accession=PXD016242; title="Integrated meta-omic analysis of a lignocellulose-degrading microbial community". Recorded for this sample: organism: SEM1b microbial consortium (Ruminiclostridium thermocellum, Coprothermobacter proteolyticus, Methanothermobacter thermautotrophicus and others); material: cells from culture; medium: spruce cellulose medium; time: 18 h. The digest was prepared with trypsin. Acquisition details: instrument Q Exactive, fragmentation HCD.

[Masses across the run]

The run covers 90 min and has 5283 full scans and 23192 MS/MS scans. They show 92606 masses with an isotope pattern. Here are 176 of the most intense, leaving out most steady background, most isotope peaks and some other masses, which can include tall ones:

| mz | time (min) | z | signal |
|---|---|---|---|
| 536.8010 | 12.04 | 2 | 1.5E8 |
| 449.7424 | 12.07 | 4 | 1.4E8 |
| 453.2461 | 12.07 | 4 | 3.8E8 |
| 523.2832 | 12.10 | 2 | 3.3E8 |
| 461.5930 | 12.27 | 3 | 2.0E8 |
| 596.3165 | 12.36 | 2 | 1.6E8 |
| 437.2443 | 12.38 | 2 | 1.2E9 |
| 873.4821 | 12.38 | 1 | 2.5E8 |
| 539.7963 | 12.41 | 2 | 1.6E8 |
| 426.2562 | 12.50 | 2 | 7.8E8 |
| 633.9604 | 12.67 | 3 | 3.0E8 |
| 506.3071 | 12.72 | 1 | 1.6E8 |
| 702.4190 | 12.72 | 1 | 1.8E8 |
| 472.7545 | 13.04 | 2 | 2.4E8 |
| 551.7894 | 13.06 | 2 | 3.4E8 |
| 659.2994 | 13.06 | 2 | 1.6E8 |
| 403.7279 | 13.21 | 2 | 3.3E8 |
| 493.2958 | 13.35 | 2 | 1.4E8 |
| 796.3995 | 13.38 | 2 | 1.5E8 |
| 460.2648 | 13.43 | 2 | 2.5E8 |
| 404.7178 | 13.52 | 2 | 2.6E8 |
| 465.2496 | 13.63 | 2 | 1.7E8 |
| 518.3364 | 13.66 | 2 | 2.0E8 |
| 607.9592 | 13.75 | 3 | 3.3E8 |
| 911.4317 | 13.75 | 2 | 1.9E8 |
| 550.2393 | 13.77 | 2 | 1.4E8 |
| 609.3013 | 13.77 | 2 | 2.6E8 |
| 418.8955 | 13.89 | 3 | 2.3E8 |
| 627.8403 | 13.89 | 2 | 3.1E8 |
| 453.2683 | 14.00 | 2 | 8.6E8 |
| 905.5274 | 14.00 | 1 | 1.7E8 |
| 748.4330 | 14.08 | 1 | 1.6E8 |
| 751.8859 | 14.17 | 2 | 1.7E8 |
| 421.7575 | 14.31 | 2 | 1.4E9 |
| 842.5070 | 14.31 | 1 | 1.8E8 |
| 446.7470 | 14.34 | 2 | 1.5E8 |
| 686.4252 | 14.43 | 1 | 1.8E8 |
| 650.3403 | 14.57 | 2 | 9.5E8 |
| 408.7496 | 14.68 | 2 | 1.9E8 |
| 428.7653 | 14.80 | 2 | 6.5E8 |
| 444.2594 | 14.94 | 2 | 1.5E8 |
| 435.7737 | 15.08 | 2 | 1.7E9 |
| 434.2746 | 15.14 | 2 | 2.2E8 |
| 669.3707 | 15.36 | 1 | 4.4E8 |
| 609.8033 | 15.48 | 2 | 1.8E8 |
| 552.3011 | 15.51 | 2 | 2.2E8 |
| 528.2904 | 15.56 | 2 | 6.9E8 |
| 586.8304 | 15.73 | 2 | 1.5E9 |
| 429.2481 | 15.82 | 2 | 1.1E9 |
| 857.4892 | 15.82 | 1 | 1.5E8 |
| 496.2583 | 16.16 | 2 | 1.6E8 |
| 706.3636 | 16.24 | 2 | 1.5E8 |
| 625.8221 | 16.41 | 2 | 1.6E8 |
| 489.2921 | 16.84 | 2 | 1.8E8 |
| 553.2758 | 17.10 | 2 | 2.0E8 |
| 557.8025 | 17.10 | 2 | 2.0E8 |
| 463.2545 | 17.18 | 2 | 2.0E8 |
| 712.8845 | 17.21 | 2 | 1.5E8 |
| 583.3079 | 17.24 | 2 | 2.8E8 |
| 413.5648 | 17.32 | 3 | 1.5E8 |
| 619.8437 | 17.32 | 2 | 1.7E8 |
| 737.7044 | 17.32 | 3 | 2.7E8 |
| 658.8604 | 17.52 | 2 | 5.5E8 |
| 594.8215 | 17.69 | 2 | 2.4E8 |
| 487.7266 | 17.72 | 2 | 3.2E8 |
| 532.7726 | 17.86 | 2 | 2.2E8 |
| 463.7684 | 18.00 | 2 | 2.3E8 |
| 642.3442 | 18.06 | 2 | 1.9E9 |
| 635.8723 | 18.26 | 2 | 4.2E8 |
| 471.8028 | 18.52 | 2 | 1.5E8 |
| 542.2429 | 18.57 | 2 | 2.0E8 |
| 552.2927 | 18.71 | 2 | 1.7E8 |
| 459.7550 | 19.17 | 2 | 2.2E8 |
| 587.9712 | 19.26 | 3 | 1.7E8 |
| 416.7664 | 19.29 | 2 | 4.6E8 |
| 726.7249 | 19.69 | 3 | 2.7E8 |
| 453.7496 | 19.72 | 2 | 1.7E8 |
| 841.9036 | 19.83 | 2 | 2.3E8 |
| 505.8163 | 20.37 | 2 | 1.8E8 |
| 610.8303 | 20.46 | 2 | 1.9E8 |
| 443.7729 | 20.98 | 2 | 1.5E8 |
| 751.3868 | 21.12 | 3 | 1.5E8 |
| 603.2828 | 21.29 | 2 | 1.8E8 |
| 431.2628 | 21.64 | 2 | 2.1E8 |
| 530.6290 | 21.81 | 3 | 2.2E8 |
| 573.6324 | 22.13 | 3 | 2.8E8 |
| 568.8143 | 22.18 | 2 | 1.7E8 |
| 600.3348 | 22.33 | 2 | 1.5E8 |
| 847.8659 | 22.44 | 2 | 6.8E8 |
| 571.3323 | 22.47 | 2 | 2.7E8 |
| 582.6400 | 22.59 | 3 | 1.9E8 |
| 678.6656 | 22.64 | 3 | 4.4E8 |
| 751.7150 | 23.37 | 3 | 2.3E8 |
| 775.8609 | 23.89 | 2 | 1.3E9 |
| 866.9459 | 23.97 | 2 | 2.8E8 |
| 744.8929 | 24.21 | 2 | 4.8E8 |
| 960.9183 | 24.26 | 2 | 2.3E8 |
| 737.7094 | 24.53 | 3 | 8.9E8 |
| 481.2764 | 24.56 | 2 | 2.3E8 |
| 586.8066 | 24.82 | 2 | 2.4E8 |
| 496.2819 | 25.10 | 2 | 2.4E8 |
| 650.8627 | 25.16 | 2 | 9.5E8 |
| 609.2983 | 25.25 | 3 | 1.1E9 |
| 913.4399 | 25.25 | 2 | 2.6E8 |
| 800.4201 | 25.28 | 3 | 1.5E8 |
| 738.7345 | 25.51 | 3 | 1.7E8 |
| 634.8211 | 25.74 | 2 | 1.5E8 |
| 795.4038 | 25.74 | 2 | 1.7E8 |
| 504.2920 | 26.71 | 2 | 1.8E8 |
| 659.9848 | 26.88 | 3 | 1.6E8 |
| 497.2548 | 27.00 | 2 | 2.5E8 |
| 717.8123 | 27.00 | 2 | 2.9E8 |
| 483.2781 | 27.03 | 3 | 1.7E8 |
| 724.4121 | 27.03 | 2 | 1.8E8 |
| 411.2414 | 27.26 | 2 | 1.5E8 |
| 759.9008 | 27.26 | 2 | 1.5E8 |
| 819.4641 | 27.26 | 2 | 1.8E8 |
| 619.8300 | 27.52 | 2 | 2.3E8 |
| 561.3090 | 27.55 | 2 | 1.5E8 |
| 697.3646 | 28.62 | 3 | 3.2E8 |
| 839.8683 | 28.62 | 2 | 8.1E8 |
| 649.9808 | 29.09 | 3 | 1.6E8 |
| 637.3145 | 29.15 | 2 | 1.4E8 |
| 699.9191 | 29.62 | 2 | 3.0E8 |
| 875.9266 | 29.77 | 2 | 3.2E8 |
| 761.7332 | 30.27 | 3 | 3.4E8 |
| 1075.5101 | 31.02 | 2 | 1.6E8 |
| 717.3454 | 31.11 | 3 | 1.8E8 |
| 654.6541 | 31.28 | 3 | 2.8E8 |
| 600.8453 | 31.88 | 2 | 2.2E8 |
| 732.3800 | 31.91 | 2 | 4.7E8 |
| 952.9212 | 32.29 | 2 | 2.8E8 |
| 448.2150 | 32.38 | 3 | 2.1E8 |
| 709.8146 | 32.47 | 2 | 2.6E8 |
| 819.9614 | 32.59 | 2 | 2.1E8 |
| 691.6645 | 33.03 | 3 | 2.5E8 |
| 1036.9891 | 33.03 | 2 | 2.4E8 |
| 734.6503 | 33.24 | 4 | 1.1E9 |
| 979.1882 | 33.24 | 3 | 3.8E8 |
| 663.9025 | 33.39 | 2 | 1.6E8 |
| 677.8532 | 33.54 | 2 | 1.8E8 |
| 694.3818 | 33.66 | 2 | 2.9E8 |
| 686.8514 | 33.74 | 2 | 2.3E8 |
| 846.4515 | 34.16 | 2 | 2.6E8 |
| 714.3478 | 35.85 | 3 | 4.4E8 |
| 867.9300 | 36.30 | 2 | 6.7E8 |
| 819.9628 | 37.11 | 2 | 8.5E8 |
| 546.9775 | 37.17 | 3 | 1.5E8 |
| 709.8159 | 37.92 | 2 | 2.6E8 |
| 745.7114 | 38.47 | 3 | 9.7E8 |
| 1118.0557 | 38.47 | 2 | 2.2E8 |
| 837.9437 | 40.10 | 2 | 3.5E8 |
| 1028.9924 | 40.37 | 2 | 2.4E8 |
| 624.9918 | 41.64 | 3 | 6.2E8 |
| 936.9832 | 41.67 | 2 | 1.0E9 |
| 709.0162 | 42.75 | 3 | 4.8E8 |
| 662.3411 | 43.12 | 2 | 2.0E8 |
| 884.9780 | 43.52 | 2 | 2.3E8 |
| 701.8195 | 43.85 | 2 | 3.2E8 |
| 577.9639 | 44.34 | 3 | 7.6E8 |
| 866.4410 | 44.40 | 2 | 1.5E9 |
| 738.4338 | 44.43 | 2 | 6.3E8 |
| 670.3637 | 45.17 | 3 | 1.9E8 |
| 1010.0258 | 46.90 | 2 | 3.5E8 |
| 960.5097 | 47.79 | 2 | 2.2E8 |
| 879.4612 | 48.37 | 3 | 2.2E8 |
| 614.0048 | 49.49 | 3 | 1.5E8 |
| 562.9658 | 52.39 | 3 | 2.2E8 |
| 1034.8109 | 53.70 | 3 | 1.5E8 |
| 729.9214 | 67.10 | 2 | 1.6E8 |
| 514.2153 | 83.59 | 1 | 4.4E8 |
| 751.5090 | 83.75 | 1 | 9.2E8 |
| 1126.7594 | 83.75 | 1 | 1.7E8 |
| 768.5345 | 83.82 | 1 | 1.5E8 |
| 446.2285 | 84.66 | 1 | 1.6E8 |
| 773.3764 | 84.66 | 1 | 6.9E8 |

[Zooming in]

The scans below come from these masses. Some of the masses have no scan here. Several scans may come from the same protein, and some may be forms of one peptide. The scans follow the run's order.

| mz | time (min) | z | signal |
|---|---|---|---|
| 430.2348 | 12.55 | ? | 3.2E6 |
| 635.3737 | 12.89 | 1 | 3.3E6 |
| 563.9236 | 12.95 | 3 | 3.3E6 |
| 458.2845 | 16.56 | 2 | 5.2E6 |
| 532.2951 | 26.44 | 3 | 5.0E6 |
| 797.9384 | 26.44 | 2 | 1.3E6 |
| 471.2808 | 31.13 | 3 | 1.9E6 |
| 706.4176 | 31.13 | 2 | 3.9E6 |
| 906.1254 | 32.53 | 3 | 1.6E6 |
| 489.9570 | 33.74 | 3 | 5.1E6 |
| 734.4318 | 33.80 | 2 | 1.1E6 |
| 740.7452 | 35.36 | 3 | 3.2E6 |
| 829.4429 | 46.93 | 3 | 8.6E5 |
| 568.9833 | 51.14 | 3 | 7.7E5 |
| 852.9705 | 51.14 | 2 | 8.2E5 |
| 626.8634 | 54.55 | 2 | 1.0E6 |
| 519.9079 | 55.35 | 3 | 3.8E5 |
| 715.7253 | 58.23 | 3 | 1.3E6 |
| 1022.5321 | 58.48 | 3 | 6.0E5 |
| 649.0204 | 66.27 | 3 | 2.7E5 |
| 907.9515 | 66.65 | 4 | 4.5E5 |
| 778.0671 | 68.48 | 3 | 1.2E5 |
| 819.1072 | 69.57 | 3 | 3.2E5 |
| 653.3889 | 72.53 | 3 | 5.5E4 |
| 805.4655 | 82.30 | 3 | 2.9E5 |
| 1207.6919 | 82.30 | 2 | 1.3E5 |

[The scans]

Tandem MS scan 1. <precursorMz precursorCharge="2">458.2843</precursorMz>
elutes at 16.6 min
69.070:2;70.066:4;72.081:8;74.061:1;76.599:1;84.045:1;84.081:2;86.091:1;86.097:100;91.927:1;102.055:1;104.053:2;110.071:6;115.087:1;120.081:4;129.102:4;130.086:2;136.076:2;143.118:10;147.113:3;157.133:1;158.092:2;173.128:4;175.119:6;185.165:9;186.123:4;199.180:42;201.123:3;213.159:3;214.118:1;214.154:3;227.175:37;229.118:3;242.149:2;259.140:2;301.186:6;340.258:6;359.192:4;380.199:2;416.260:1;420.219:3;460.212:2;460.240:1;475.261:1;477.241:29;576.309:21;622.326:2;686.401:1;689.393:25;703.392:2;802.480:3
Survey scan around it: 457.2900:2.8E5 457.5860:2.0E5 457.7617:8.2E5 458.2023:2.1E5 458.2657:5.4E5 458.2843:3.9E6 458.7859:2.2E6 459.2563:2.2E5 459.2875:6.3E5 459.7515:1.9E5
Peak identities: y1 (175.119), y4 (420.219), y5 (477.241), y6 (576.309), y7 (689.393), y8 (802.480), b2 (227.175), b3 (340.258), y1-NH3 (158.092), y2-NH3 (259.140), y5-NH3 (460.212), a2 (199.180), internal LV-CO (185.165), internal LV (213.159), internal VGG (214.118), V immonium (72.081), T immonium (74.061), L/I immonium (86.097)
Sequences that fit:
  ILLVGGSTR (0.70)
  IILVGGSTR (0.30)
These differ only by I and L, which have the same mass.

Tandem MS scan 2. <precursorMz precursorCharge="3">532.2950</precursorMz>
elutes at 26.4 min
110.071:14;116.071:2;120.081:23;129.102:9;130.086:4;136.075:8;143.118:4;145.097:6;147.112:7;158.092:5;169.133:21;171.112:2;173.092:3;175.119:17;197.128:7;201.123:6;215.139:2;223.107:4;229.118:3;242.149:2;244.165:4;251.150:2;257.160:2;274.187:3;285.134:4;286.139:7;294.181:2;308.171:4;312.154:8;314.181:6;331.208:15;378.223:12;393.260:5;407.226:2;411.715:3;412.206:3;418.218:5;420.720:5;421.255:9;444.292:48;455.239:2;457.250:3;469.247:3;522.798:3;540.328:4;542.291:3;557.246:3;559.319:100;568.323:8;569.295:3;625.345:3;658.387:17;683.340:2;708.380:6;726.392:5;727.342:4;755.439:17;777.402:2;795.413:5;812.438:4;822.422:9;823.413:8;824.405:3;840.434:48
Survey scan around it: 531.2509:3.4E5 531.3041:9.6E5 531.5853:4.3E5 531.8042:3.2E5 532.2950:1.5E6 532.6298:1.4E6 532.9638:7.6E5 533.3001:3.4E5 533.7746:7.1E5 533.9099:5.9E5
Peak identities: y1 (175.119), y2 (274.187), y3 (331.208), y4 (444.292), y5 (559.319), y6 (658.387), y7 (755.439), y7++ (378.223), b2 (171.112), b4 (421.255), b5 (568.323), b6 (625.345), b7 (726.392), b8 (840.434), b8++ (420.720), b9++ (469.247), y1-NH3 (158.092), y2-NH3 (257.160), y3-NH3 (314.181), y5-NH3 (542.291), b7-H2O (708.380), b8-H2O (822.422), b8-NH3 (823.413), b8-H2O++ (411.715), b8-NH3++ (412.206), a2 (143.118), a4 (393.260), a5 (540.328), a8 (812.438), internal PV-CO (169.133), internal PV (197.128), internal DL-CO (201.123), internal DL (229.118), internal LH (251.150), internal HF (285.134), internal DLG (286.139), internal GLH (308.171), internal PVD (312.154), internal GLHF (455.239), H immonium (110.071), F immonium (120.081)
Sequences that fit:
  LGLHFGTNPVDLGVR (0.99)

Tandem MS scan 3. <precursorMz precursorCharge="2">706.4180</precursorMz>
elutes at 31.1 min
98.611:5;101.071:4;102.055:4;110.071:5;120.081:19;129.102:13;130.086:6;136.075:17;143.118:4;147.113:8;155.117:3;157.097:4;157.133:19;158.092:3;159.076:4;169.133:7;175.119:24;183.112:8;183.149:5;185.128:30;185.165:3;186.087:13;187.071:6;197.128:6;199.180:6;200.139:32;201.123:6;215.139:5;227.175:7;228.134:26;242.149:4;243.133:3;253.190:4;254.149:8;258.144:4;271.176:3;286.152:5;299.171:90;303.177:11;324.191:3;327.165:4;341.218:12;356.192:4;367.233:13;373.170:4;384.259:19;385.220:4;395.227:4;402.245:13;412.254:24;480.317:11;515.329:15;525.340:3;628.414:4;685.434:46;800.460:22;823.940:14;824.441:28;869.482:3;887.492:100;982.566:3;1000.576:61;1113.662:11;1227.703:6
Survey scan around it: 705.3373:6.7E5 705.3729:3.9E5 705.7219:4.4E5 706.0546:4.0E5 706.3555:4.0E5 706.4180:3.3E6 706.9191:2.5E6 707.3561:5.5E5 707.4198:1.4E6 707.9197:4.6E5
Peak identities: y1 (175.119), y2 (303.177), y3 (402.245), y4 (515.329), y5 (628.414), y6 (685.434), y7 (800.460), y8 (887.492), y9 (1000.576), y10 (1113.662), y11 (1227.703), b2 (185.128), b3 (299.171), b4 (412.254), b5 (525.340), y1-NH3 (158.092), y2-NH3 (286.152), y3-NH3 (385.220), y8-H2O (869.482), y9-H2O (982.566), b4-NH3 (395.227), a2 (157.133), a3 (271.176), a4 (384.259), internal LS-H2O (183.112), internal AN (186.087), internal LL-CO (199.180), internal NL-CO (200.139), internal LS (201.123), internal LL (227.175), internal NL (228.134), internal NLL (341.218), internal LSDG (373.170), Q immonium (101.071)
Sequences that fit:
  LANLLSDGIIVQR (0.99)

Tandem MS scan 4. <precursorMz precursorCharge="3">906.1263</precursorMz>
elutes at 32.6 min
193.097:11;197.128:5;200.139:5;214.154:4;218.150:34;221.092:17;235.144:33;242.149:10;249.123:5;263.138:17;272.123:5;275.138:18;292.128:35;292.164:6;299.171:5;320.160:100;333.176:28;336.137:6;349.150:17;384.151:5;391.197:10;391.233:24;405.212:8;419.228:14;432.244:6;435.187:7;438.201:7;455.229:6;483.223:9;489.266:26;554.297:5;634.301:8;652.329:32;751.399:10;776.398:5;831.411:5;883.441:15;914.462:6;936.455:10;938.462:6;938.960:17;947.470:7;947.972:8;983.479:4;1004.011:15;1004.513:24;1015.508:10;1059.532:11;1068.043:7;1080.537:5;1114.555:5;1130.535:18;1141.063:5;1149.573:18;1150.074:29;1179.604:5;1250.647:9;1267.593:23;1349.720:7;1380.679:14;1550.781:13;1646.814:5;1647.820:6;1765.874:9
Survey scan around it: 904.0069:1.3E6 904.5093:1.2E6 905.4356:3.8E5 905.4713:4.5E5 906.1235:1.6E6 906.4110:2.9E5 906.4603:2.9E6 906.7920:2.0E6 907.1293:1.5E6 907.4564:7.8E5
Peak identities: y2 (218.150), y3 (333.176), y4 (432.244), y5 (489.266), y6 (652.329), y7 (751.399), y8 (914.462), y9 (1015.508), y10 (1130.535), y11 (1267.593), y11++ (634.301), y12 (1380.679), y14 (1550.781), y16 (1765.874), y16++ (883.441), y17++ (947.470), y18++ (1004.011), y19++ (1068.043), y20++ (1149.573), b3 (320.160), b4 (419.228), b17++ (983.479), b19++ (1114.555), y2-H2O (200.139), y15-NH3++ (831.411), y17-H2O++ (938.462), y17-NH3++ (938.960), y19-NH3++ (1059.532), y20-NH3++ (1141.063), a3 (292.164), a4 (391.233), internal GY-CO (193.097), internal QL-CO (214.154), internal GY (221.092), internal YV-CO (235.144), internal QL (242.149), internal YV (263.138), internal GVD (272.123), internal YQ (292.128), internal QGL (299.171), internal VYQ (391.197), internal YQL (405.212), internal YGVD (435.187), internal GYVY (483.223), y17++ 13C (947.972), y18++ 13C (1004.513), y20++ 13C (1150.074)
Sequences that fit:
  VGYVYQLQSQGLLHDTYVYGVDAK (0.99)

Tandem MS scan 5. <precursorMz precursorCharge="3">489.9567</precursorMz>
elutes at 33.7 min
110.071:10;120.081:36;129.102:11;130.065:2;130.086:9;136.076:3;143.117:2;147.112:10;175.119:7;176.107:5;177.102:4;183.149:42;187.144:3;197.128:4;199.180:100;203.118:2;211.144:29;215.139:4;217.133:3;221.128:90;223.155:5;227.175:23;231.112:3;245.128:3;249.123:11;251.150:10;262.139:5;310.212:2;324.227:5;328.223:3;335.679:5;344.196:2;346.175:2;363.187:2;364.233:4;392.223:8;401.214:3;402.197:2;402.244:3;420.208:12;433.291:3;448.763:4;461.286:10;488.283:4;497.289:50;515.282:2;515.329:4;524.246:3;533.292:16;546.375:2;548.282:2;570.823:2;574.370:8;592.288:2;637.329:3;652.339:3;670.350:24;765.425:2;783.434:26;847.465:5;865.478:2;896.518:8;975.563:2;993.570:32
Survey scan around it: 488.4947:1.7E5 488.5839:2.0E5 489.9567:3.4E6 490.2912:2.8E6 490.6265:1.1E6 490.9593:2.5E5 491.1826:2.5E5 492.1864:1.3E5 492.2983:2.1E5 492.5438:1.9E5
Peak identities: y1 (147.112), y2 (262.139), y3 (363.187), y4 (420.208), y5 (533.292), y6 (670.350), y6++ (335.679), y7 (783.434), y7++ (392.223), y8 (896.518), y8++ (448.763), y9 (993.570), y9++ (497.289), y10++ (570.823), b2 (227.175), b3 (328.223), y1-H2O (129.102), y1-NH3 (130.086), y4-H2O (402.197), y5-H2O (515.282), y6-H2O (652.339), y7-H2O (765.425), y9-H2O (975.563), y9-H2O++ (488.283), b3-H2O (310.212), a2 (199.180), internal PI-CO (183.149), internal IT-CO (187.144), internal IT-H2O (197.128), internal PI (211.144), internal IT (215.139), internal FP-CO (217.133), internal TF-CO (221.128), internal IH-CO (223.155), internal TF-H2O (231.112), internal FP (245.128), internal TF (249.123), internal IH (251.150), internal PII (324.227), internal TFP (346.175), internal IIH (364.233), internal PIIH (461.286), internal PIIHL (574.370), H immonium (110.071), F immonium (120.081)
Sequences that fit:
  LITFPIIHLGTDK (0.99)

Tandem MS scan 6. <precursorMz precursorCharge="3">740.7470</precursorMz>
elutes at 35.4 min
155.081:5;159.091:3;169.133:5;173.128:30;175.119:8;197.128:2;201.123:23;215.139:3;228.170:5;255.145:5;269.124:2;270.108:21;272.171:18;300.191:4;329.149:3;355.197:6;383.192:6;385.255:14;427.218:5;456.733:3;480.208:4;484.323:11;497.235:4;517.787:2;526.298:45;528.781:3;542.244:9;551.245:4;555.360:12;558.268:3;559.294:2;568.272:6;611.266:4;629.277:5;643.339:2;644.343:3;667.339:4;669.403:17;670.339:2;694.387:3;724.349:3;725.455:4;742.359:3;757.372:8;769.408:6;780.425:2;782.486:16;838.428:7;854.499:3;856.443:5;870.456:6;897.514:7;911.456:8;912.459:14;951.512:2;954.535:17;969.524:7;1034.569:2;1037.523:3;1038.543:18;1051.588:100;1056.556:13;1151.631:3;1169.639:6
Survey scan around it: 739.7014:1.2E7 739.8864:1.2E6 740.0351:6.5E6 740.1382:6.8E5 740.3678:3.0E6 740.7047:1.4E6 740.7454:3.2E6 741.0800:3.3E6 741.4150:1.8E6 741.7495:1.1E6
Peak identities: y1 (175.119), y2 (272.171), y3 (385.255), y4 (484.323), y5 (555.360), y6 (669.403), y7 (782.486), y8 (897.514), y9 (954.535), y10 (1051.588), y10++ (526.298), b2 (201.123), b3 (300.191), b7 (725.455), b8 (854.499), b9 (969.524), b10 (1056.556), b10++ (528.781), b11 (1169.639), y2-NH3 (255.145), y10-NH3 (1034.569), y10-NH3++ (517.787), b9-H2O (951.512), b10-H2O (1038.543), b11-H2O (1151.631), a2 (173.128), internal PG (155.081), internal VK (228.170), internal PGD (270.108), internal SIPG (355.197), internal IPGD (383.192), internal PSLE (427.218), internal PGDLN (497.235), internal PSLED (542.244), internal PGDLNA (568.272), internal PSLEDS (629.277)
Sequences that fit:
  SIVKPSLEDSIPGDLNAVLPR (0.99)

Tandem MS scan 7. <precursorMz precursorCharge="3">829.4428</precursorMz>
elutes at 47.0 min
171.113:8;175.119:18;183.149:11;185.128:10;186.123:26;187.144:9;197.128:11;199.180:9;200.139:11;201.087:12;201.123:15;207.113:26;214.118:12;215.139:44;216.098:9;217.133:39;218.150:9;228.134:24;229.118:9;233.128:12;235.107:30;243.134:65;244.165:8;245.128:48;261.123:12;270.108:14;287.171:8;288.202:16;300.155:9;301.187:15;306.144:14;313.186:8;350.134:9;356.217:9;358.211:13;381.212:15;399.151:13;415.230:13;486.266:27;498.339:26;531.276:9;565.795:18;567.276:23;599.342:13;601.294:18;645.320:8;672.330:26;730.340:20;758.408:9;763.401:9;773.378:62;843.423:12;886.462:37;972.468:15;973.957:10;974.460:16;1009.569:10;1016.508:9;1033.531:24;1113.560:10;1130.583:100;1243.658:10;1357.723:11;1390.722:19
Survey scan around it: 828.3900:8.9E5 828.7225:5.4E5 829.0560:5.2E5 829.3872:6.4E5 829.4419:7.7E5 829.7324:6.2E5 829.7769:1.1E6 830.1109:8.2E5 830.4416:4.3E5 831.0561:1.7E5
Peak identities: y2 (244.165), y3 (301.187), y4 (415.230), y5 (486.266), y6 (601.294), y7 (672.330), y8 (773.378), y9 (886.462), y10 (1033.531), y11 (1130.583), y11++ (565.795), b2 (243.134), b3 (356.217), b6 (599.342), b12 (1243.658), y11-NH3 (1113.560), a2 (215.139), internal NI-CO (200.139), internal LS (201.123), internal TN (216.098), internal PF-CO (217.133), internal NI (228.134), internal PF (245.128), internal LPF (358.211), internal PFITAD (645.320)
Sequences that fit:
  IELSGVTTTNINLPFITADANGPK (0.99)

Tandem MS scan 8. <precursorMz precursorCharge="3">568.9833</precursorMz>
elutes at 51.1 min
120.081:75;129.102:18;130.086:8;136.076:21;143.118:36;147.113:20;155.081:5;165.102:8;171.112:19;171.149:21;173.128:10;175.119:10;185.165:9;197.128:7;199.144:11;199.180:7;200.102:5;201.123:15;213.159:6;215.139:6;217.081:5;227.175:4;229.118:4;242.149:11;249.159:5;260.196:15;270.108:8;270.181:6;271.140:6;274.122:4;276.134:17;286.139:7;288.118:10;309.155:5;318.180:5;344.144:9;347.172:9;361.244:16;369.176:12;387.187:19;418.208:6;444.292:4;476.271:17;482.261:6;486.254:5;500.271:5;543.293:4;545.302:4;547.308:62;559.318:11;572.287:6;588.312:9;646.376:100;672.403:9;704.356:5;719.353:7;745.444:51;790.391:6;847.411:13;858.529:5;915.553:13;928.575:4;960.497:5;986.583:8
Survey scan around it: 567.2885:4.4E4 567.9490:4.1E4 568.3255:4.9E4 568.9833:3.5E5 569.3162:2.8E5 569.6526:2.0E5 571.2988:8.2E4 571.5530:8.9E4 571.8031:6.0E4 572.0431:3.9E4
Peak identities: y1 (147.113), y2 (260.196), y3 (361.244), y4 (476.271), y5 (547.308), y6 (646.376), y7 (745.444), y8 (858.529), y9 (915.553), y10 (986.583), y11++ (559.318), b2 (171.112), b3 (318.180), b6 (588.312), b7 (719.353), b8 (790.391), b9 (847.411), b10 (960.497), y1-H2O (129.102), y1-NH3 (130.086), a2 (143.118), internal VV-CO (171.149), internal LV-CO (185.165), internal TI-H2O (197.128), internal VV (199.144), internal QA (200.102), internal LV (213.159), internal TI (215.139), internal DT (217.081), internal AGL (242.149), internal ADT-H2O (270.108), internal GLV (270.181), internal QAA (271.140), internal AAM (274.122), internal FQ (276.134), internal VAD (286.139), internal ADT (288.118), internal FQA (347.172), internal VADT (387.187), internal FQAA (418.208), F immonium (120.081)
Sequences that fit:
  GLFQAAMAGLVVADTIK (0.99)

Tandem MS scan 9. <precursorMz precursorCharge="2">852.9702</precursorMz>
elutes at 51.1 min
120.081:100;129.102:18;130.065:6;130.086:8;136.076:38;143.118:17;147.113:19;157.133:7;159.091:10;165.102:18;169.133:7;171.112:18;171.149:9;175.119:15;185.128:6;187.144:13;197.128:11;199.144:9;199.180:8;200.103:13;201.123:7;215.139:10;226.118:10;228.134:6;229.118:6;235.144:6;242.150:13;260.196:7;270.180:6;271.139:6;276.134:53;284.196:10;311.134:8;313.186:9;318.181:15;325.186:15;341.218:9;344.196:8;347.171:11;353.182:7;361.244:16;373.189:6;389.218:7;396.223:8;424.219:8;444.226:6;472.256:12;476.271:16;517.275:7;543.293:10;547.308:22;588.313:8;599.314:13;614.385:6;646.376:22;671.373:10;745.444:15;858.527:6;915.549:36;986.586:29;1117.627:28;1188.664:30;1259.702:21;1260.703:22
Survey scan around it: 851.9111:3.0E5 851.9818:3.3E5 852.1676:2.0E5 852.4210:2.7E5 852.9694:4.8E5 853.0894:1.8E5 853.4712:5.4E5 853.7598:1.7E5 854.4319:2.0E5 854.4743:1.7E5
Same neutral mass as scan 8, in a different charge state and at about the same time. The peaks in common include that scan's y3, y4, y5, y6, y7, y8, y9 and y10.
Peak identities: y1 (147.113), y2 (260.196), y3 (361.244), y4 (476.271), y5 (547.308), y6 (646.376), y7 (745.444), y8 (858.527), y9 (915.549), y10 (986.586), y11 (1117.627), y12 (1188.664), y13 (1259.702), b2 (171.112), b3 (318.181), b5 (517.275), b6 (588.313), y1-H2O (129.102), y1-NH3 (130.086), a2 (143.118), internal VV-CO (171.149), internal TI-CO (187.144), internal TI-H2O (197.128), internal VV (199.144), internal QA (200.103), internal TI (215.139), internal AGL (242.150), internal GLV (270.180), internal QAA (271.139), internal FQ (276.134), internal AGLV (341.218), internal FQA (347.171), internal MAGL (373.189), internal LFQ (389.218), F immonium (120.081), y13 13C (1260.703)
Sequences that fit:
  GLFQAAMAGLVVADTIK (0.99)

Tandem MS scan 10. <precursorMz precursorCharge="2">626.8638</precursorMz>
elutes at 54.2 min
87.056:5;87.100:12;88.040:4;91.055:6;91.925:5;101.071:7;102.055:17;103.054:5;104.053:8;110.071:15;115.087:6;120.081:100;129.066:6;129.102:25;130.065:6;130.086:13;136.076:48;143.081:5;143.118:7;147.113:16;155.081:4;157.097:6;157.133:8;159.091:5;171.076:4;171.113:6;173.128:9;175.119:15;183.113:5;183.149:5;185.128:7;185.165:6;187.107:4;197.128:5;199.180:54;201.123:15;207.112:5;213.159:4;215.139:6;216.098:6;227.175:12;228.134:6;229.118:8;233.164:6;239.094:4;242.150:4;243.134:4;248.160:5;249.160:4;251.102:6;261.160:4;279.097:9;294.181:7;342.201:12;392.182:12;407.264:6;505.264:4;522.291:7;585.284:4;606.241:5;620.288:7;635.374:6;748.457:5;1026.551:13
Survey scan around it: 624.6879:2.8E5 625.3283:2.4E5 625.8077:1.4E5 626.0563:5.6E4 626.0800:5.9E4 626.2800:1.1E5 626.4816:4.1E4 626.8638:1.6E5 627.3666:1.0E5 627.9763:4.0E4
Peak identities: y1 (147.113), y2 (294.181), y3 (407.264), y4 (522.291), y5 (635.374), y6 (748.457), y8 (1026.551), b2 (227.175), b3 (342.201), b4 (505.264), y1-H2O (129.102), y1-NH3 (130.086), a2 (199.180), internal ID-CO (201.123), internal ID (229.118), internal LF-CO (233.164), internal DY-CO (251.102), internal LF (261.160), internal DY (279.097), internal IDY (392.182), D immonium (88.040), F immonium (120.081), Y immonium (136.076)
Sequences that fit:
  IIDYLIDLFK (0.99)

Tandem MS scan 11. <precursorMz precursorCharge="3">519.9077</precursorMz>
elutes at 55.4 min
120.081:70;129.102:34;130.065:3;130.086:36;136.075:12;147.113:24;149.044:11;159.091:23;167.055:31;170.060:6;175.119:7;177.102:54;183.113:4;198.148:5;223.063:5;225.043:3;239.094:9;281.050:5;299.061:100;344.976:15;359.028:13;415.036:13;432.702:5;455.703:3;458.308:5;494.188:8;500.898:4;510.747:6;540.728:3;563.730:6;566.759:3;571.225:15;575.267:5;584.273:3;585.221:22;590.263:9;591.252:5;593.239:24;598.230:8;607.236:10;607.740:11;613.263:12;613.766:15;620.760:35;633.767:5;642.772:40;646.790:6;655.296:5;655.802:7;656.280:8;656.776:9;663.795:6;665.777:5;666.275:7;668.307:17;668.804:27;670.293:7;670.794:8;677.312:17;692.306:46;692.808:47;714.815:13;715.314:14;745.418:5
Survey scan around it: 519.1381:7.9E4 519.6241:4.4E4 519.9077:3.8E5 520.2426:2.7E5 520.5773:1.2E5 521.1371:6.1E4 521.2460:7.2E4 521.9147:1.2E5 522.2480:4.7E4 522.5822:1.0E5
Peak identities: no ion series assigned
Sequences that fit: unknown

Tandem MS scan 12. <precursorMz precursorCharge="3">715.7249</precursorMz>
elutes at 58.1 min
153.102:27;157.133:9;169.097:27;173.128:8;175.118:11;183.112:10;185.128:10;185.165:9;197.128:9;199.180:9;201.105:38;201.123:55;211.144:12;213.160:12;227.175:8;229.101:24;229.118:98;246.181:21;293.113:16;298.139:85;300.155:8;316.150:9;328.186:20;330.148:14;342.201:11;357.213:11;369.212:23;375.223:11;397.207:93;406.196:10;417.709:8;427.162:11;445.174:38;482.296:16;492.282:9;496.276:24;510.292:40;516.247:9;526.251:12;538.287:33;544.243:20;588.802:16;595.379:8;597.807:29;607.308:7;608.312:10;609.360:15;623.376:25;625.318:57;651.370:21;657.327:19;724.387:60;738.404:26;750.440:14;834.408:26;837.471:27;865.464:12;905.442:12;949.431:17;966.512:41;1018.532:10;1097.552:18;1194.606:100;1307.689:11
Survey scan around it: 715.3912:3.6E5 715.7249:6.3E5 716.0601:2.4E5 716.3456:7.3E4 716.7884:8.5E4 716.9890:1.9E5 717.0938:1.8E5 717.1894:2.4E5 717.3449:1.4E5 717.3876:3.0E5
Peak identities: y2 (246.181), y3 (375.223), y4 (538.287), y5 (651.370), y6 (750.440), y7 (865.464), y8 (966.512), y9 (1097.552), y10 (1194.606), y10++ (597.807), y11 (1307.689), b2 (229.118), b3 (328.186), b5 (496.276), b6 (625.318), b7 (724.387), b8 (837.471), y3-H2O (357.213), y10-H2O++ (588.802), b6-H2O (607.308), a2 (201.123), internal PA (169.097), internal VL-CO (185.165), internal VP (197.128), internal LL-CO (199.180), internal PM-CO (201.105), internal LP (211.144), internal VL (213.160), internal LL (227.175), internal PM (229.101), internal YE (293.113), internal PAE (298.139), internal AEV (300.155), internal TDV (316.150), internal PMT (330.148), internal EVL (342.201), internal EVPA (397.207), internal LYE (406.196), internal PMTD (445.174), internal PAEVL (510.292), internal PMTDV (544.243), internal PAEVLL (623.376), internal PMTDVL (657.327), b6-H2O 13C (608.312)
Sequences that fit:
  VEVPAEVLLPMTDVLYEVK picked at isotope +1 (0.99)

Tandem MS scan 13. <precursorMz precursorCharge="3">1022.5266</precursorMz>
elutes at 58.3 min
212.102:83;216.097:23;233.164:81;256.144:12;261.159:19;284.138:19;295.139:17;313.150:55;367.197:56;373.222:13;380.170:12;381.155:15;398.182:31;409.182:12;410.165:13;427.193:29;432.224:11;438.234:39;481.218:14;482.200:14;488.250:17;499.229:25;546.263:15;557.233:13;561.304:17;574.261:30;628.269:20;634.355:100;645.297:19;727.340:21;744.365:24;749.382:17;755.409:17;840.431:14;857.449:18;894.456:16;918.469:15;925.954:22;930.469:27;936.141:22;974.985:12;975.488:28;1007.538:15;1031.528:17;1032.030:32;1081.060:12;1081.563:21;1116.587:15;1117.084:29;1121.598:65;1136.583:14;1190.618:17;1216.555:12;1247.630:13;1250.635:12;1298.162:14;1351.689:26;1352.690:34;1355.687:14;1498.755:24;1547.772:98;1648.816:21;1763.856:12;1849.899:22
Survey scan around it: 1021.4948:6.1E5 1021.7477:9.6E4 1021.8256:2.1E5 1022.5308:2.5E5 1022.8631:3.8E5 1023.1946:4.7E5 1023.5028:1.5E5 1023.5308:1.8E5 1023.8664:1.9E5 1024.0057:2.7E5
Peak identities: y3 (367.197), y4 (438.234), y6 (634.355), y7 (749.382), y10 (1121.598), y10++ (561.304), y11 (1250.635), y12 (1351.689), y13 (1498.755), y16 (1849.899), y17++ (974.985), y18++ (1031.528), y19++ (1081.060), y20++ (1116.587), b2 (261.159), a2 (233.164), internal PNT-H2O (295.139), internal PNT (313.150), internal PFK (373.222), internal PNTN (427.193), internal NFAV (432.224), internal PFKD (488.250), internal PNTNF (574.261), internal PNTNFA (645.297), y17++ 13C (975.488), y18++ 13C (1032.030), y19++ 13C (1081.563), y20++ 13C (1117.084), y12 13C (1352.690)
Sequences that fit:
  FLPNTNFAVLVSTYFTEPFKDPVAYGK (0.99)
Apparently also in the isolation window: NPWTPWQELGEVADYLK, 2+, precursor 1023.51. Ions: b2 (212.102), b3 (398.182), b4 (499.229), y8 (894.456), y9 (1007.538), y10 (1136.583), y13 (1547.772), y14 (1648.816)

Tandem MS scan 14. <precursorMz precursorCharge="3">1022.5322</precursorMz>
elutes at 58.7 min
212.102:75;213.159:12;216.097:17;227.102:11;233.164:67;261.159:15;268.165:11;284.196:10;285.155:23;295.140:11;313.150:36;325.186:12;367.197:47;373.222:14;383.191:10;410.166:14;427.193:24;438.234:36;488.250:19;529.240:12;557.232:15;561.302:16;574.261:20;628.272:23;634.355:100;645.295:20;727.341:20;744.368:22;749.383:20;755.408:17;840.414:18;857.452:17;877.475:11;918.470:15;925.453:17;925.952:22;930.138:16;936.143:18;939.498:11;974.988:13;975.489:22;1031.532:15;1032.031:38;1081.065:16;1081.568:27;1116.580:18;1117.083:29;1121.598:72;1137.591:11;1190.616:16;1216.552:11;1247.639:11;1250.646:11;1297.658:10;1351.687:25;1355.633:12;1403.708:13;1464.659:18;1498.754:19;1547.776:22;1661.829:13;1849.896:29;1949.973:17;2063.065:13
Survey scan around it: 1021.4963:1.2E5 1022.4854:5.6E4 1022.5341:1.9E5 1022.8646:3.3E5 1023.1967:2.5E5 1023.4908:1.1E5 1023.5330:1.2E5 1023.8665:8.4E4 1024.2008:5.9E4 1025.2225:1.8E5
The same precursor as scan 13 and at about the same time. Recurring here: that scan's y11, y12, y13, y16, y17++, y18++, y19++ and y20++.
Peak identities: y3 (367.197), y4 (438.234), y6 (634.355), y7 (749.383), y8 (877.475), y10 (1121.598), y10++ (561.302), y11 (1250.646), y12 (1351.687), y13 (1498.754), y14 (1661.829), y16 (1849.896), y16++ (925.453), y17++ (974.988), y18++ (1031.532), y19++ (1081.065), y20++ (1116.580), y23++ (1297.658), b2 (261.159), a2 (233.164), internal PN (212.102), internal VL (213.159), internal NT (216.097), internal EP (227.102), internal PVA (268.165), internal AVL (284.196), internal PNT-H2O (295.140), internal PNT (313.150), internal LPN (325.186), internal PFK (373.222), internal DPVA (383.191), internal PNTN (427.193), internal PFKD (488.250), internal PNTNF (574.261), internal PNTNFA (645.295), y16++ 13C (925.952), y17++ 13C (975.489), y19++ 13C (1081.568), y20++ 13C (1117.083)
Sequences that fit:
  FLPNTNFAVLVSTYFTEPFKDPVAYGK (0.90)

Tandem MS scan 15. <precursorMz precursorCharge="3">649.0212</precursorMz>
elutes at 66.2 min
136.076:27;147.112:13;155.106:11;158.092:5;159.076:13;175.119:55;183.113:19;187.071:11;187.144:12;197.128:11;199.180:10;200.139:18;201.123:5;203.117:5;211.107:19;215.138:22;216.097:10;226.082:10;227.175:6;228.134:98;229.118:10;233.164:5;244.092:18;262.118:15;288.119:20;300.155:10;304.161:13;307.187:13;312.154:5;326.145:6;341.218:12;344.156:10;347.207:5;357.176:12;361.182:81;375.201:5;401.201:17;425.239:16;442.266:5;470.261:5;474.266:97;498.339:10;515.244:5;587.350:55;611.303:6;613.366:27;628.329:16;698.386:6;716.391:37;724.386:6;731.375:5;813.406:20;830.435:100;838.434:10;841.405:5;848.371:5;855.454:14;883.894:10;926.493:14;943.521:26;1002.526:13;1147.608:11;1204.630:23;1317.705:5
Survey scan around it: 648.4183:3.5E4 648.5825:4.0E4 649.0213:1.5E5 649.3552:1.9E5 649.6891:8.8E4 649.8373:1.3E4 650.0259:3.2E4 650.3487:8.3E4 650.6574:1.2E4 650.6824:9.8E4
Peak identities: y1 (175.119), y2 (304.161), y3 (361.182), y4 (474.266), y5 (587.350), y6 (716.391), y7 (830.435), y8 (943.521), y10 (1147.608), y11 (1204.630), y12 (1317.705), b2 (228.134), b3 (341.218), b4 (442.266), b6 (628.329), b9 (855.454), b10 (1002.526), y1-NH3 (158.092), y3-NH3 (344.156), y6-H2O (698.386), y7-NH3 (813.406), y8-NH3 (926.493), b2-NH3 (211.107), b4-NH3 (425.239), b6-NH3 (611.303), b7-NH3 (724.386), b9-NH3 (838.434), a2 (200.139), internal TG (159.076), internal GE (187.071), internal IT-CO (187.144), internal IT-H2O (197.128), internal IL-CO (199.180), internal IT (215.138), internal NE-CO (216.097), internal NE-H2O (226.082), internal IL (227.175), internal NE (244.092), internal GGF (262.118), internal TGE (288.119), internal GEI (300.155), internal LNE (357.176), internal FLN (375.201), internal ITGE (401.201), internal LNEI (470.261)
Sequences that fit:
  LNITGEIGGFLNEILGER (0.90)

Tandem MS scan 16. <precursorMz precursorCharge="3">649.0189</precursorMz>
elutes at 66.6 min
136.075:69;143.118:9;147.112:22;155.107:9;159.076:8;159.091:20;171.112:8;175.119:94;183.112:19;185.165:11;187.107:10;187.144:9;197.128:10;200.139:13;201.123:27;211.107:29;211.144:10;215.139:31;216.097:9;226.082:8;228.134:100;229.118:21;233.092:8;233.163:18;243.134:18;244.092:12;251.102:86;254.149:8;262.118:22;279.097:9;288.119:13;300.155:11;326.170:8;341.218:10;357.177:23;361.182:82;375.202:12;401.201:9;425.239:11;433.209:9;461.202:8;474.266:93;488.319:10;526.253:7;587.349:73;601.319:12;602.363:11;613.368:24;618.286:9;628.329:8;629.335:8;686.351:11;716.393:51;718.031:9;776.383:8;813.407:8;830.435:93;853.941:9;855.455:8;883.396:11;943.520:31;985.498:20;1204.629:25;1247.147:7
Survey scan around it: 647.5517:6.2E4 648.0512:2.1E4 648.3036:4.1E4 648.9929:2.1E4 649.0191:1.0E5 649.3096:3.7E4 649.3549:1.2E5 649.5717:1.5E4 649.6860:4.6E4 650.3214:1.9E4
Same precursor as scan 15 and at about the same time. The peaks in common include scan 15's y1, y3, y4, y5, y6, y7, y8 and y11.
Peak identities: y1 (175.119), y3 (361.182), y4 (474.266), y5 (587.349), y6 (716.393), y7 (830.435), y8 (943.520), y11 (1204.629), b2 (228.134), b3 (341.218), b6 (628.329), b9 (855.455), y7-NH3 (813.407), b2-NH3 (211.107), b4-NH3 (425.239), b10-NH3 (985.498), a2 (200.139), internal IG-CO (143.118), internal TG (159.076), internal IG (171.112), internal IT-CO (187.144), internal IT-H2O (197.128), internal IT (215.139), internal NE-CO (216.097), internal NE-H2O (226.082), internal EI (243.134), internal NE (244.092), internal GGF (262.118), internal TGE (288.119), internal GEI (300.155), internal LNE (357.177), internal FLN (375.202), internal ITGE (401.201)
Sequences that fit:
  LNITGEIGGFLNEILGER (0.99)

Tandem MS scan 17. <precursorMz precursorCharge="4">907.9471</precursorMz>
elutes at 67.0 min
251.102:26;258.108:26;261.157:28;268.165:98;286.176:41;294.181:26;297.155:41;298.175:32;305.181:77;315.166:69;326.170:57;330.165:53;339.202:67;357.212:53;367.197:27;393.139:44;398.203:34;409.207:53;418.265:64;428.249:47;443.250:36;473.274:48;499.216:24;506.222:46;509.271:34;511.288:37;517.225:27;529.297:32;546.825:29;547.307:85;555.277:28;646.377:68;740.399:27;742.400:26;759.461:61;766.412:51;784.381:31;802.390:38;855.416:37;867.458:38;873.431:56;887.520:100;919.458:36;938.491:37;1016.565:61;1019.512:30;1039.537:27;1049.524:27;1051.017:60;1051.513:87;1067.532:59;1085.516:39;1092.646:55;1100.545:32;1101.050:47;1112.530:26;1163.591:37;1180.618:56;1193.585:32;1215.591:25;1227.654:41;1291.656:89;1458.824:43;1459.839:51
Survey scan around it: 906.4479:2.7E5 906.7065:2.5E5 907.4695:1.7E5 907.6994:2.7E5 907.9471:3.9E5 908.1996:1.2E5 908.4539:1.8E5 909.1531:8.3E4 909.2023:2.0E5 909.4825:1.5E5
Peak identities: no ion series assigned
Sequences that fit: unknown

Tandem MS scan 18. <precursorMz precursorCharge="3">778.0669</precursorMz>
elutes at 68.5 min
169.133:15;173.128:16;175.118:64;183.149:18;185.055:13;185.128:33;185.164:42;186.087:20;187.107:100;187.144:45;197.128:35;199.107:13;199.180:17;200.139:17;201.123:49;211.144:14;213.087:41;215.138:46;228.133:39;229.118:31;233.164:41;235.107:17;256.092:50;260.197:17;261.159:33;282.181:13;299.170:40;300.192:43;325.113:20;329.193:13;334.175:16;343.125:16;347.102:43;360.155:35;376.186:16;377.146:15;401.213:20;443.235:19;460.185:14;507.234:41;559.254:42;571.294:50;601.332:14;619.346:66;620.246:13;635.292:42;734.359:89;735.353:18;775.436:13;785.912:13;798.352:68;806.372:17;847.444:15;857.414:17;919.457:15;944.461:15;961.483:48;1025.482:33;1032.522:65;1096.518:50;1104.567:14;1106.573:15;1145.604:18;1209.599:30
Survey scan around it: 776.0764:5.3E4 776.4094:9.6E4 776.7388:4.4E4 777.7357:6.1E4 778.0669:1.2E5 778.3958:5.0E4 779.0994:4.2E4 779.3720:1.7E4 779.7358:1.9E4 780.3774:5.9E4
Peak identities: y1 (175.118), y4 (507.234), y5 (635.292), y6 (798.352), y8 (1025.482), y9 (1096.518), y10 (1209.599), b2 (187.107), b3 (300.192), y3-CH4SO (329.193), y4-CH4SO (443.235), y5-CH4SO (571.294), y6-CH4SO (734.359), y7-CH4SO (847.444), y8-CH4SO (961.483), y9-CH4SO (1032.522), y10-CH4SO (1145.604), b3-H2O (282.181), b10-H2O (1104.567), internal IAN (299.170), internal IGY (334.175), internal IFD (376.186), internal FDN (377.146)
Sequences that fit:
  SVIFDNIGYLIANLYQNAM(ox)R picked at isotope +1 (0.90)

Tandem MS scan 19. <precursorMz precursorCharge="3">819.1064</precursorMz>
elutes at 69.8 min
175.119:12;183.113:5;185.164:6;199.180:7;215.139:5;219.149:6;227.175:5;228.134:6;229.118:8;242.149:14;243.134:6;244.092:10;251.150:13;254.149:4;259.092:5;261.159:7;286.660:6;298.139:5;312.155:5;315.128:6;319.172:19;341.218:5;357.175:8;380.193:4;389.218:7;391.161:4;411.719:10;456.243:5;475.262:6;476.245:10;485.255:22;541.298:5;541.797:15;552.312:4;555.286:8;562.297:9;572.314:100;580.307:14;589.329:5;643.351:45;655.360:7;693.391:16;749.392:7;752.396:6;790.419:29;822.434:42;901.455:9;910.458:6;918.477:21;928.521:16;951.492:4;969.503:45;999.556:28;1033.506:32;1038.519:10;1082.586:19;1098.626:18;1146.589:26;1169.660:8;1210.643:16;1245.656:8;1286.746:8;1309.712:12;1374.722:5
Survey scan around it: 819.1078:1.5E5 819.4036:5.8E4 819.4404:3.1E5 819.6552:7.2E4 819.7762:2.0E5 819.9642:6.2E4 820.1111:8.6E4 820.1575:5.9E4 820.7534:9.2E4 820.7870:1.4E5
Peak identities: y1 (175.119), y3 (319.172), y5 (475.262), y6 (572.314), y6++ (286.660), y7 (643.351), y8 (790.419), y9 (918.477), y10 (1033.506), y11 (1146.589), y12 (1245.656), b2 (251.150), b3 (380.193), b5 (580.307), b6 (693.391), b7 (822.434), b7++ (411.719), b8 (969.503), b8++ (485.255), b9 (1082.586), b9++ (541.797), b10 (1210.643), b11 (1309.712), b11++ (655.360), y6-NH3 (555.286), y9-NH3 (901.455), b5-H2O (562.297), b8-H2O (951.492), b8-H2O++ (476.245), a5 (552.312), internal II-CO (199.180), internal LE-CO (215.139), internal II (227.175), internal QV (228.134), internal LD (229.118), internal LQ (242.149), internal LE (243.134), internal DQ (244.092), internal PGV (254.149), internal FL (261.159), internal LQV (341.218), internal LDQ (357.175), internal FLQ (389.218), internal DQF (391.161), internal QVLD (456.243)
Sequences that fit:
  HLESIIEFLQVLDQFAPGVGSR (0.99)

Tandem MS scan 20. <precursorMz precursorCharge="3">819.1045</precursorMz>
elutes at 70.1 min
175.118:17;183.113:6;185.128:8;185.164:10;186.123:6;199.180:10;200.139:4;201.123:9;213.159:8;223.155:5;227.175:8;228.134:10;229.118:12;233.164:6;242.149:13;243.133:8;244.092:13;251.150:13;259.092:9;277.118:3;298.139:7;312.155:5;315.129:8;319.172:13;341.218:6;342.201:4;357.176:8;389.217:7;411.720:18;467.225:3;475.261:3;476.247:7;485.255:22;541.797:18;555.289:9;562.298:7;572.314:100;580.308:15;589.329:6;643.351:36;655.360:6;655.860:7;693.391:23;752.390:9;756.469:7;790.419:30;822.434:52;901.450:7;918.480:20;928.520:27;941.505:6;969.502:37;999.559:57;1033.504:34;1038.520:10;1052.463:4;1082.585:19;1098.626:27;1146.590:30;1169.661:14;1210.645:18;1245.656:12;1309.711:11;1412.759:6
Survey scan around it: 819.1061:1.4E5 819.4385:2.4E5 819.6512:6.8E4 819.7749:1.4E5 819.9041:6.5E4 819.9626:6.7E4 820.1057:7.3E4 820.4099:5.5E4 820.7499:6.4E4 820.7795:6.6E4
The same precursor as scan 19 and at about the same time. Recurring here: that scan's y5, y6, y7, y8, y9, y10, y11 and y12.
Peak identities: y1 (175.118), y3 (319.172), y5 (475.261), y6 (572.314), y7 (643.351), y8 (790.419), y9 (918.480), y10 (1033.504), y11 (1146.590), y12 (1245.656), b2 (251.150), b4 (467.225), b5 (580.308), b6 (693.391), b7 (822.434), b7++ (411.720), b8 (969.502), b8++ (485.255), b9 (1082.585), b9++ (541.797), b10 (1210.645), b11 (1309.711), b11++ (655.360), y6-NH3 (555.289), y9-NH3 (901.450), b5-H2O (562.298), b8-H2O++ (476.247), a2 (223.155), a8 (941.505), internal SI-H2O (183.113), internal VL-CO (185.164), internal II-CO (199.180), internal QV-CO (200.139), internal SI (201.123), internal VL (213.159), internal II (227.175), internal QV (228.134), internal LD (229.118), internal LQ (242.149), internal LE (243.133), internal DQ (244.092), internal EF (277.118), internal LQV (341.218), internal LDQ (357.176), internal FLQ (389.217), b11++ 13C (655.860)
Sequences that fit:
  HLESIIEFLQVLDQFAPGVGSR (0.99)

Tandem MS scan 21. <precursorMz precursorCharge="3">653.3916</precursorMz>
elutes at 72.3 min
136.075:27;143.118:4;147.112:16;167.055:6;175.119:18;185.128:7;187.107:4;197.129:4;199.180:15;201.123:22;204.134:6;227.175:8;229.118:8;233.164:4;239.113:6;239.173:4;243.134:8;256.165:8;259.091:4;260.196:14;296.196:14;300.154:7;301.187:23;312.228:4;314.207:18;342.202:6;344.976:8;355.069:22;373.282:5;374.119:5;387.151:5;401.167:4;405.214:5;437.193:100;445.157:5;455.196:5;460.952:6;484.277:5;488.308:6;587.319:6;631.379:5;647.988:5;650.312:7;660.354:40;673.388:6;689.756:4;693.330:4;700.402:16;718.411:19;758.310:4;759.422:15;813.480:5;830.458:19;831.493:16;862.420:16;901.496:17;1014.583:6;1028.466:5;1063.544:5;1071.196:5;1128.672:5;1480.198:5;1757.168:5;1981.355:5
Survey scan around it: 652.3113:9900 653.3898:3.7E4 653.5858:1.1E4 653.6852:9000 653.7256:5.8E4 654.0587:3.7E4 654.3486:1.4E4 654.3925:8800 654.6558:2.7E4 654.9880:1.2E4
Peak identities: y1 (147.112), y2 (260.196), y3 (373.282), y4 (488.308), y6 (660.354), y7 (759.422), y8 (830.458), y9 (901.496), y10 (1014.583), b2 (201.123), b3 (314.207), b7 (718.411), b8 (831.493), b3-H2O (296.196), b7-H2O (700.402), b8-H2O (813.480), internal LA (185.128), internal LL-CO (199.180), internal LL (227.175), internal DI (229.118), internal LAA (256.165), internal DII (342.202), internal VGDD (387.151), internal GDDI (401.167), internal LAGY (405.214), Y immonium (136.075)
Sequences that fit:
  ISLLAGYILLAAVGDDIIK (0.99)

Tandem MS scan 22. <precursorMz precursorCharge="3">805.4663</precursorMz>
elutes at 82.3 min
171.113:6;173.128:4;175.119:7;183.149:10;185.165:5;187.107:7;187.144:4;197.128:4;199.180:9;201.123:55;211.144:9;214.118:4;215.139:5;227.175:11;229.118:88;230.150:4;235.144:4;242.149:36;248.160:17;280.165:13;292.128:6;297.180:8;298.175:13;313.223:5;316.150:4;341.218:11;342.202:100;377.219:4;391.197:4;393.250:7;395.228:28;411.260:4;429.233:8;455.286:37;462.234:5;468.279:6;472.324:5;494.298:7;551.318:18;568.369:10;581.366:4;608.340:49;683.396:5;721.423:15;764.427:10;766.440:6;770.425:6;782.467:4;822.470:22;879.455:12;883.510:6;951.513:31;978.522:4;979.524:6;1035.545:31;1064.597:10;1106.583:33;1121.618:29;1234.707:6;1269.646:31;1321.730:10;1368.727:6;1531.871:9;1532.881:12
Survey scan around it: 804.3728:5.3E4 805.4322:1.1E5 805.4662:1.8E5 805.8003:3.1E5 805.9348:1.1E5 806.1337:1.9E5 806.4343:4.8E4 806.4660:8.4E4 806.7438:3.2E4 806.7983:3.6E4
Peak identities: y2 (248.160), y3 (395.228), y4 (494.298), y5 (551.318), y6 (608.340), y7 (721.423), y8 (822.470), y9 (951.513), y10 (1064.597), y11 (1121.618), y12 (1234.707), y13 (1321.730), y15 (1531.871), y15++ (766.440), b2 (229.118), b3 (342.202), b4 (455.286), b5 (568.369), b6 (683.396), b7 (782.467), b8 (883.510), y2-H2O (230.150), y3-H2O (377.219), a2 (201.123), internal LG (171.113), internal PL-CO (183.149), internal TL-CO (187.144), internal TL-H2O (197.128), internal LL-CO (199.180), internal PL (211.144), internal GGV (214.118), internal TL (215.139), internal LL (227.175), internal VTP-H2O (280.165), internal VTP (298.175), internal DVT (316.150), internal VTPL (411.260), internal LDVT (429.233), internal PLSLG (468.279), internal PLSLGI (581.366), y15 13C (1532.881)
Sequences that fit:
  DLLLLDVTPLSLGIETLGGVFTK (0.99)
Apparently also in the isolation window: GAIVYAGVDYEAILR, 2+, precursor 805.43. Ions: y1 (175.119), b3 (242.149), b4 (341.218), y4 (472.324), y6 (764.427), y7 (879.455), y8 (978.522), y9 (1035.545), y10 (1106.583), y11 (1269.646)

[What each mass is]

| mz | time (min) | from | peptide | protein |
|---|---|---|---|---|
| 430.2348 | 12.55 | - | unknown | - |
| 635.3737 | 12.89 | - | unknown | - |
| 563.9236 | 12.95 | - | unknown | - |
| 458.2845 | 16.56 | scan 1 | ILLVGGSTR (I or L uncertain) | dnaK |
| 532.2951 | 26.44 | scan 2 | LGLHFGTNPVDLGVR | NAD(FAD)-utilizing dehydrogenase (B5Y8A6) |
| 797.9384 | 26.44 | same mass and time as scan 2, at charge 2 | LGLHFGTNPVDLGVR | NAD(FAD)-utilizing dehydrogenase (B5Y8A6) |
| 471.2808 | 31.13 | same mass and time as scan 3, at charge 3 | LANLLSDGIIVQR | NAD(FAD)-utilizing dehydrogenase (B5Y8A6) |
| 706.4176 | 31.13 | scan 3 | LANLLSDGIIVQR | NAD(FAD)-utilizing dehydrogenase (B5Y8A6) |
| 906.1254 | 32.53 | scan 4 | VGYVYQLQSQGLLHDTYVYGVDAK | Glycine reductase complex component B subunits alpha and beta (Selenoprotein PB alpha/beta) (B5Y743) |
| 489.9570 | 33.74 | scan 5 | LITFPIIHLGTDK | NAD(FAD)-utilizing dehydrogenase (B5Y8A6) |
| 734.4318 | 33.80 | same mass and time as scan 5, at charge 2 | LITFPIIHLGTDK | NAD(FAD)-utilizing dehydrogenase (B5Y8A6) |
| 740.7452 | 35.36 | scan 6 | SIVKPSLEDSIPGDLNAVLPR | NAD(FAD)-utilizing dehydrogenase (B5Y8A6) |
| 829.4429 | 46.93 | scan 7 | IELSGVTTTNINLPFITADANGPK | dnaK |
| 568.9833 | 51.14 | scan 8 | GLFQAAMAGLVVADTIK | NAD(FAD)-utilizing dehydrogenase (B5Y8A6) |
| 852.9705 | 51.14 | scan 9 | GLFQAAMAGLVVADTIK | NAD(FAD)-utilizing dehydrogenase (B5Y8A6) |
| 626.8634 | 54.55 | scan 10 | IIDYLIDLFK | dnaK |
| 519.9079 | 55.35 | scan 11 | unknown | - |
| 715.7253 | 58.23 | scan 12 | VEVPAEVLLPMTDVLYEVK picked at isotope +1 | NAD(FAD)-utilizing dehydrogenase (B5Y8A6) |
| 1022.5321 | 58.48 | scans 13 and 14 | FLPNTNFAVLVSTYFTEPFKDPVAYGK | NAD(FAD)-utilizing dehydrogenase (B5Y8A6) |
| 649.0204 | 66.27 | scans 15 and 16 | LNITGEIGGFLNEILGER | NAD(FAD)-utilizing dehydrogenase (B5Y8A6) |
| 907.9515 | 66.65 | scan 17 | unknown | - |
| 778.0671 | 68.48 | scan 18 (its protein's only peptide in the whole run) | SVIFDNIGYLIANLYQNAM(ox)R picked at isotope +1 | CRISPR-associated protein, TIGR02710 family (A3DKD3) (rests on one peptide) |
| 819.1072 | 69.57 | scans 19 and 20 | HLESIIEFLQVLDQFAPGVGSR | NAD(FAD)-utilizing dehydrogenase (B5Y8A6) |
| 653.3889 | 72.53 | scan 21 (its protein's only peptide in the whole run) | ISLLAGYILLAAVGDDIIK | CRISPR-associated protein, TIGR02710 family (A3DKD3) (rests on one peptide) |
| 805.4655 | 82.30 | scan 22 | DLLLLDVTPLSLGIETLGGVFTK | dnaK |
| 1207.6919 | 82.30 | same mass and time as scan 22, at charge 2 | DLLLLDVTPLSLGIETLGGVFTK | dnaK |

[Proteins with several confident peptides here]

- Scans 1, 7, 10 and 22: 4 peptides of Chaperone protein DnaK (dnaK, A3DF25, Acetivibrio thermocellus). These scans cover residues 207-216, 242-265, 308-316 and 359-381 of its 608 residues.
- Scans 2, 3, 5, 6, 8, 9, 12, 13, 14, 15, 16, 19 and 20: 9 peptides of NAD(FAD)-utilizing dehydrogenase (COPRO5265_0654, B5Y8A6, Coprothermobacter proteolyticus). These scans cover residues 74-91, 136-148, 218-251, 294-320, 325-337, 355-375, 377-398 and 439-455 of its 459 residues.
- Scans 18 and 21: 2 peptides of CRISPR-associated protein, TIGR02710 family (Cthe_3217, A3DKD3, Acetivibrio thermocellus). These scans cover residues 249-268 and 340-358 of its 430 residues.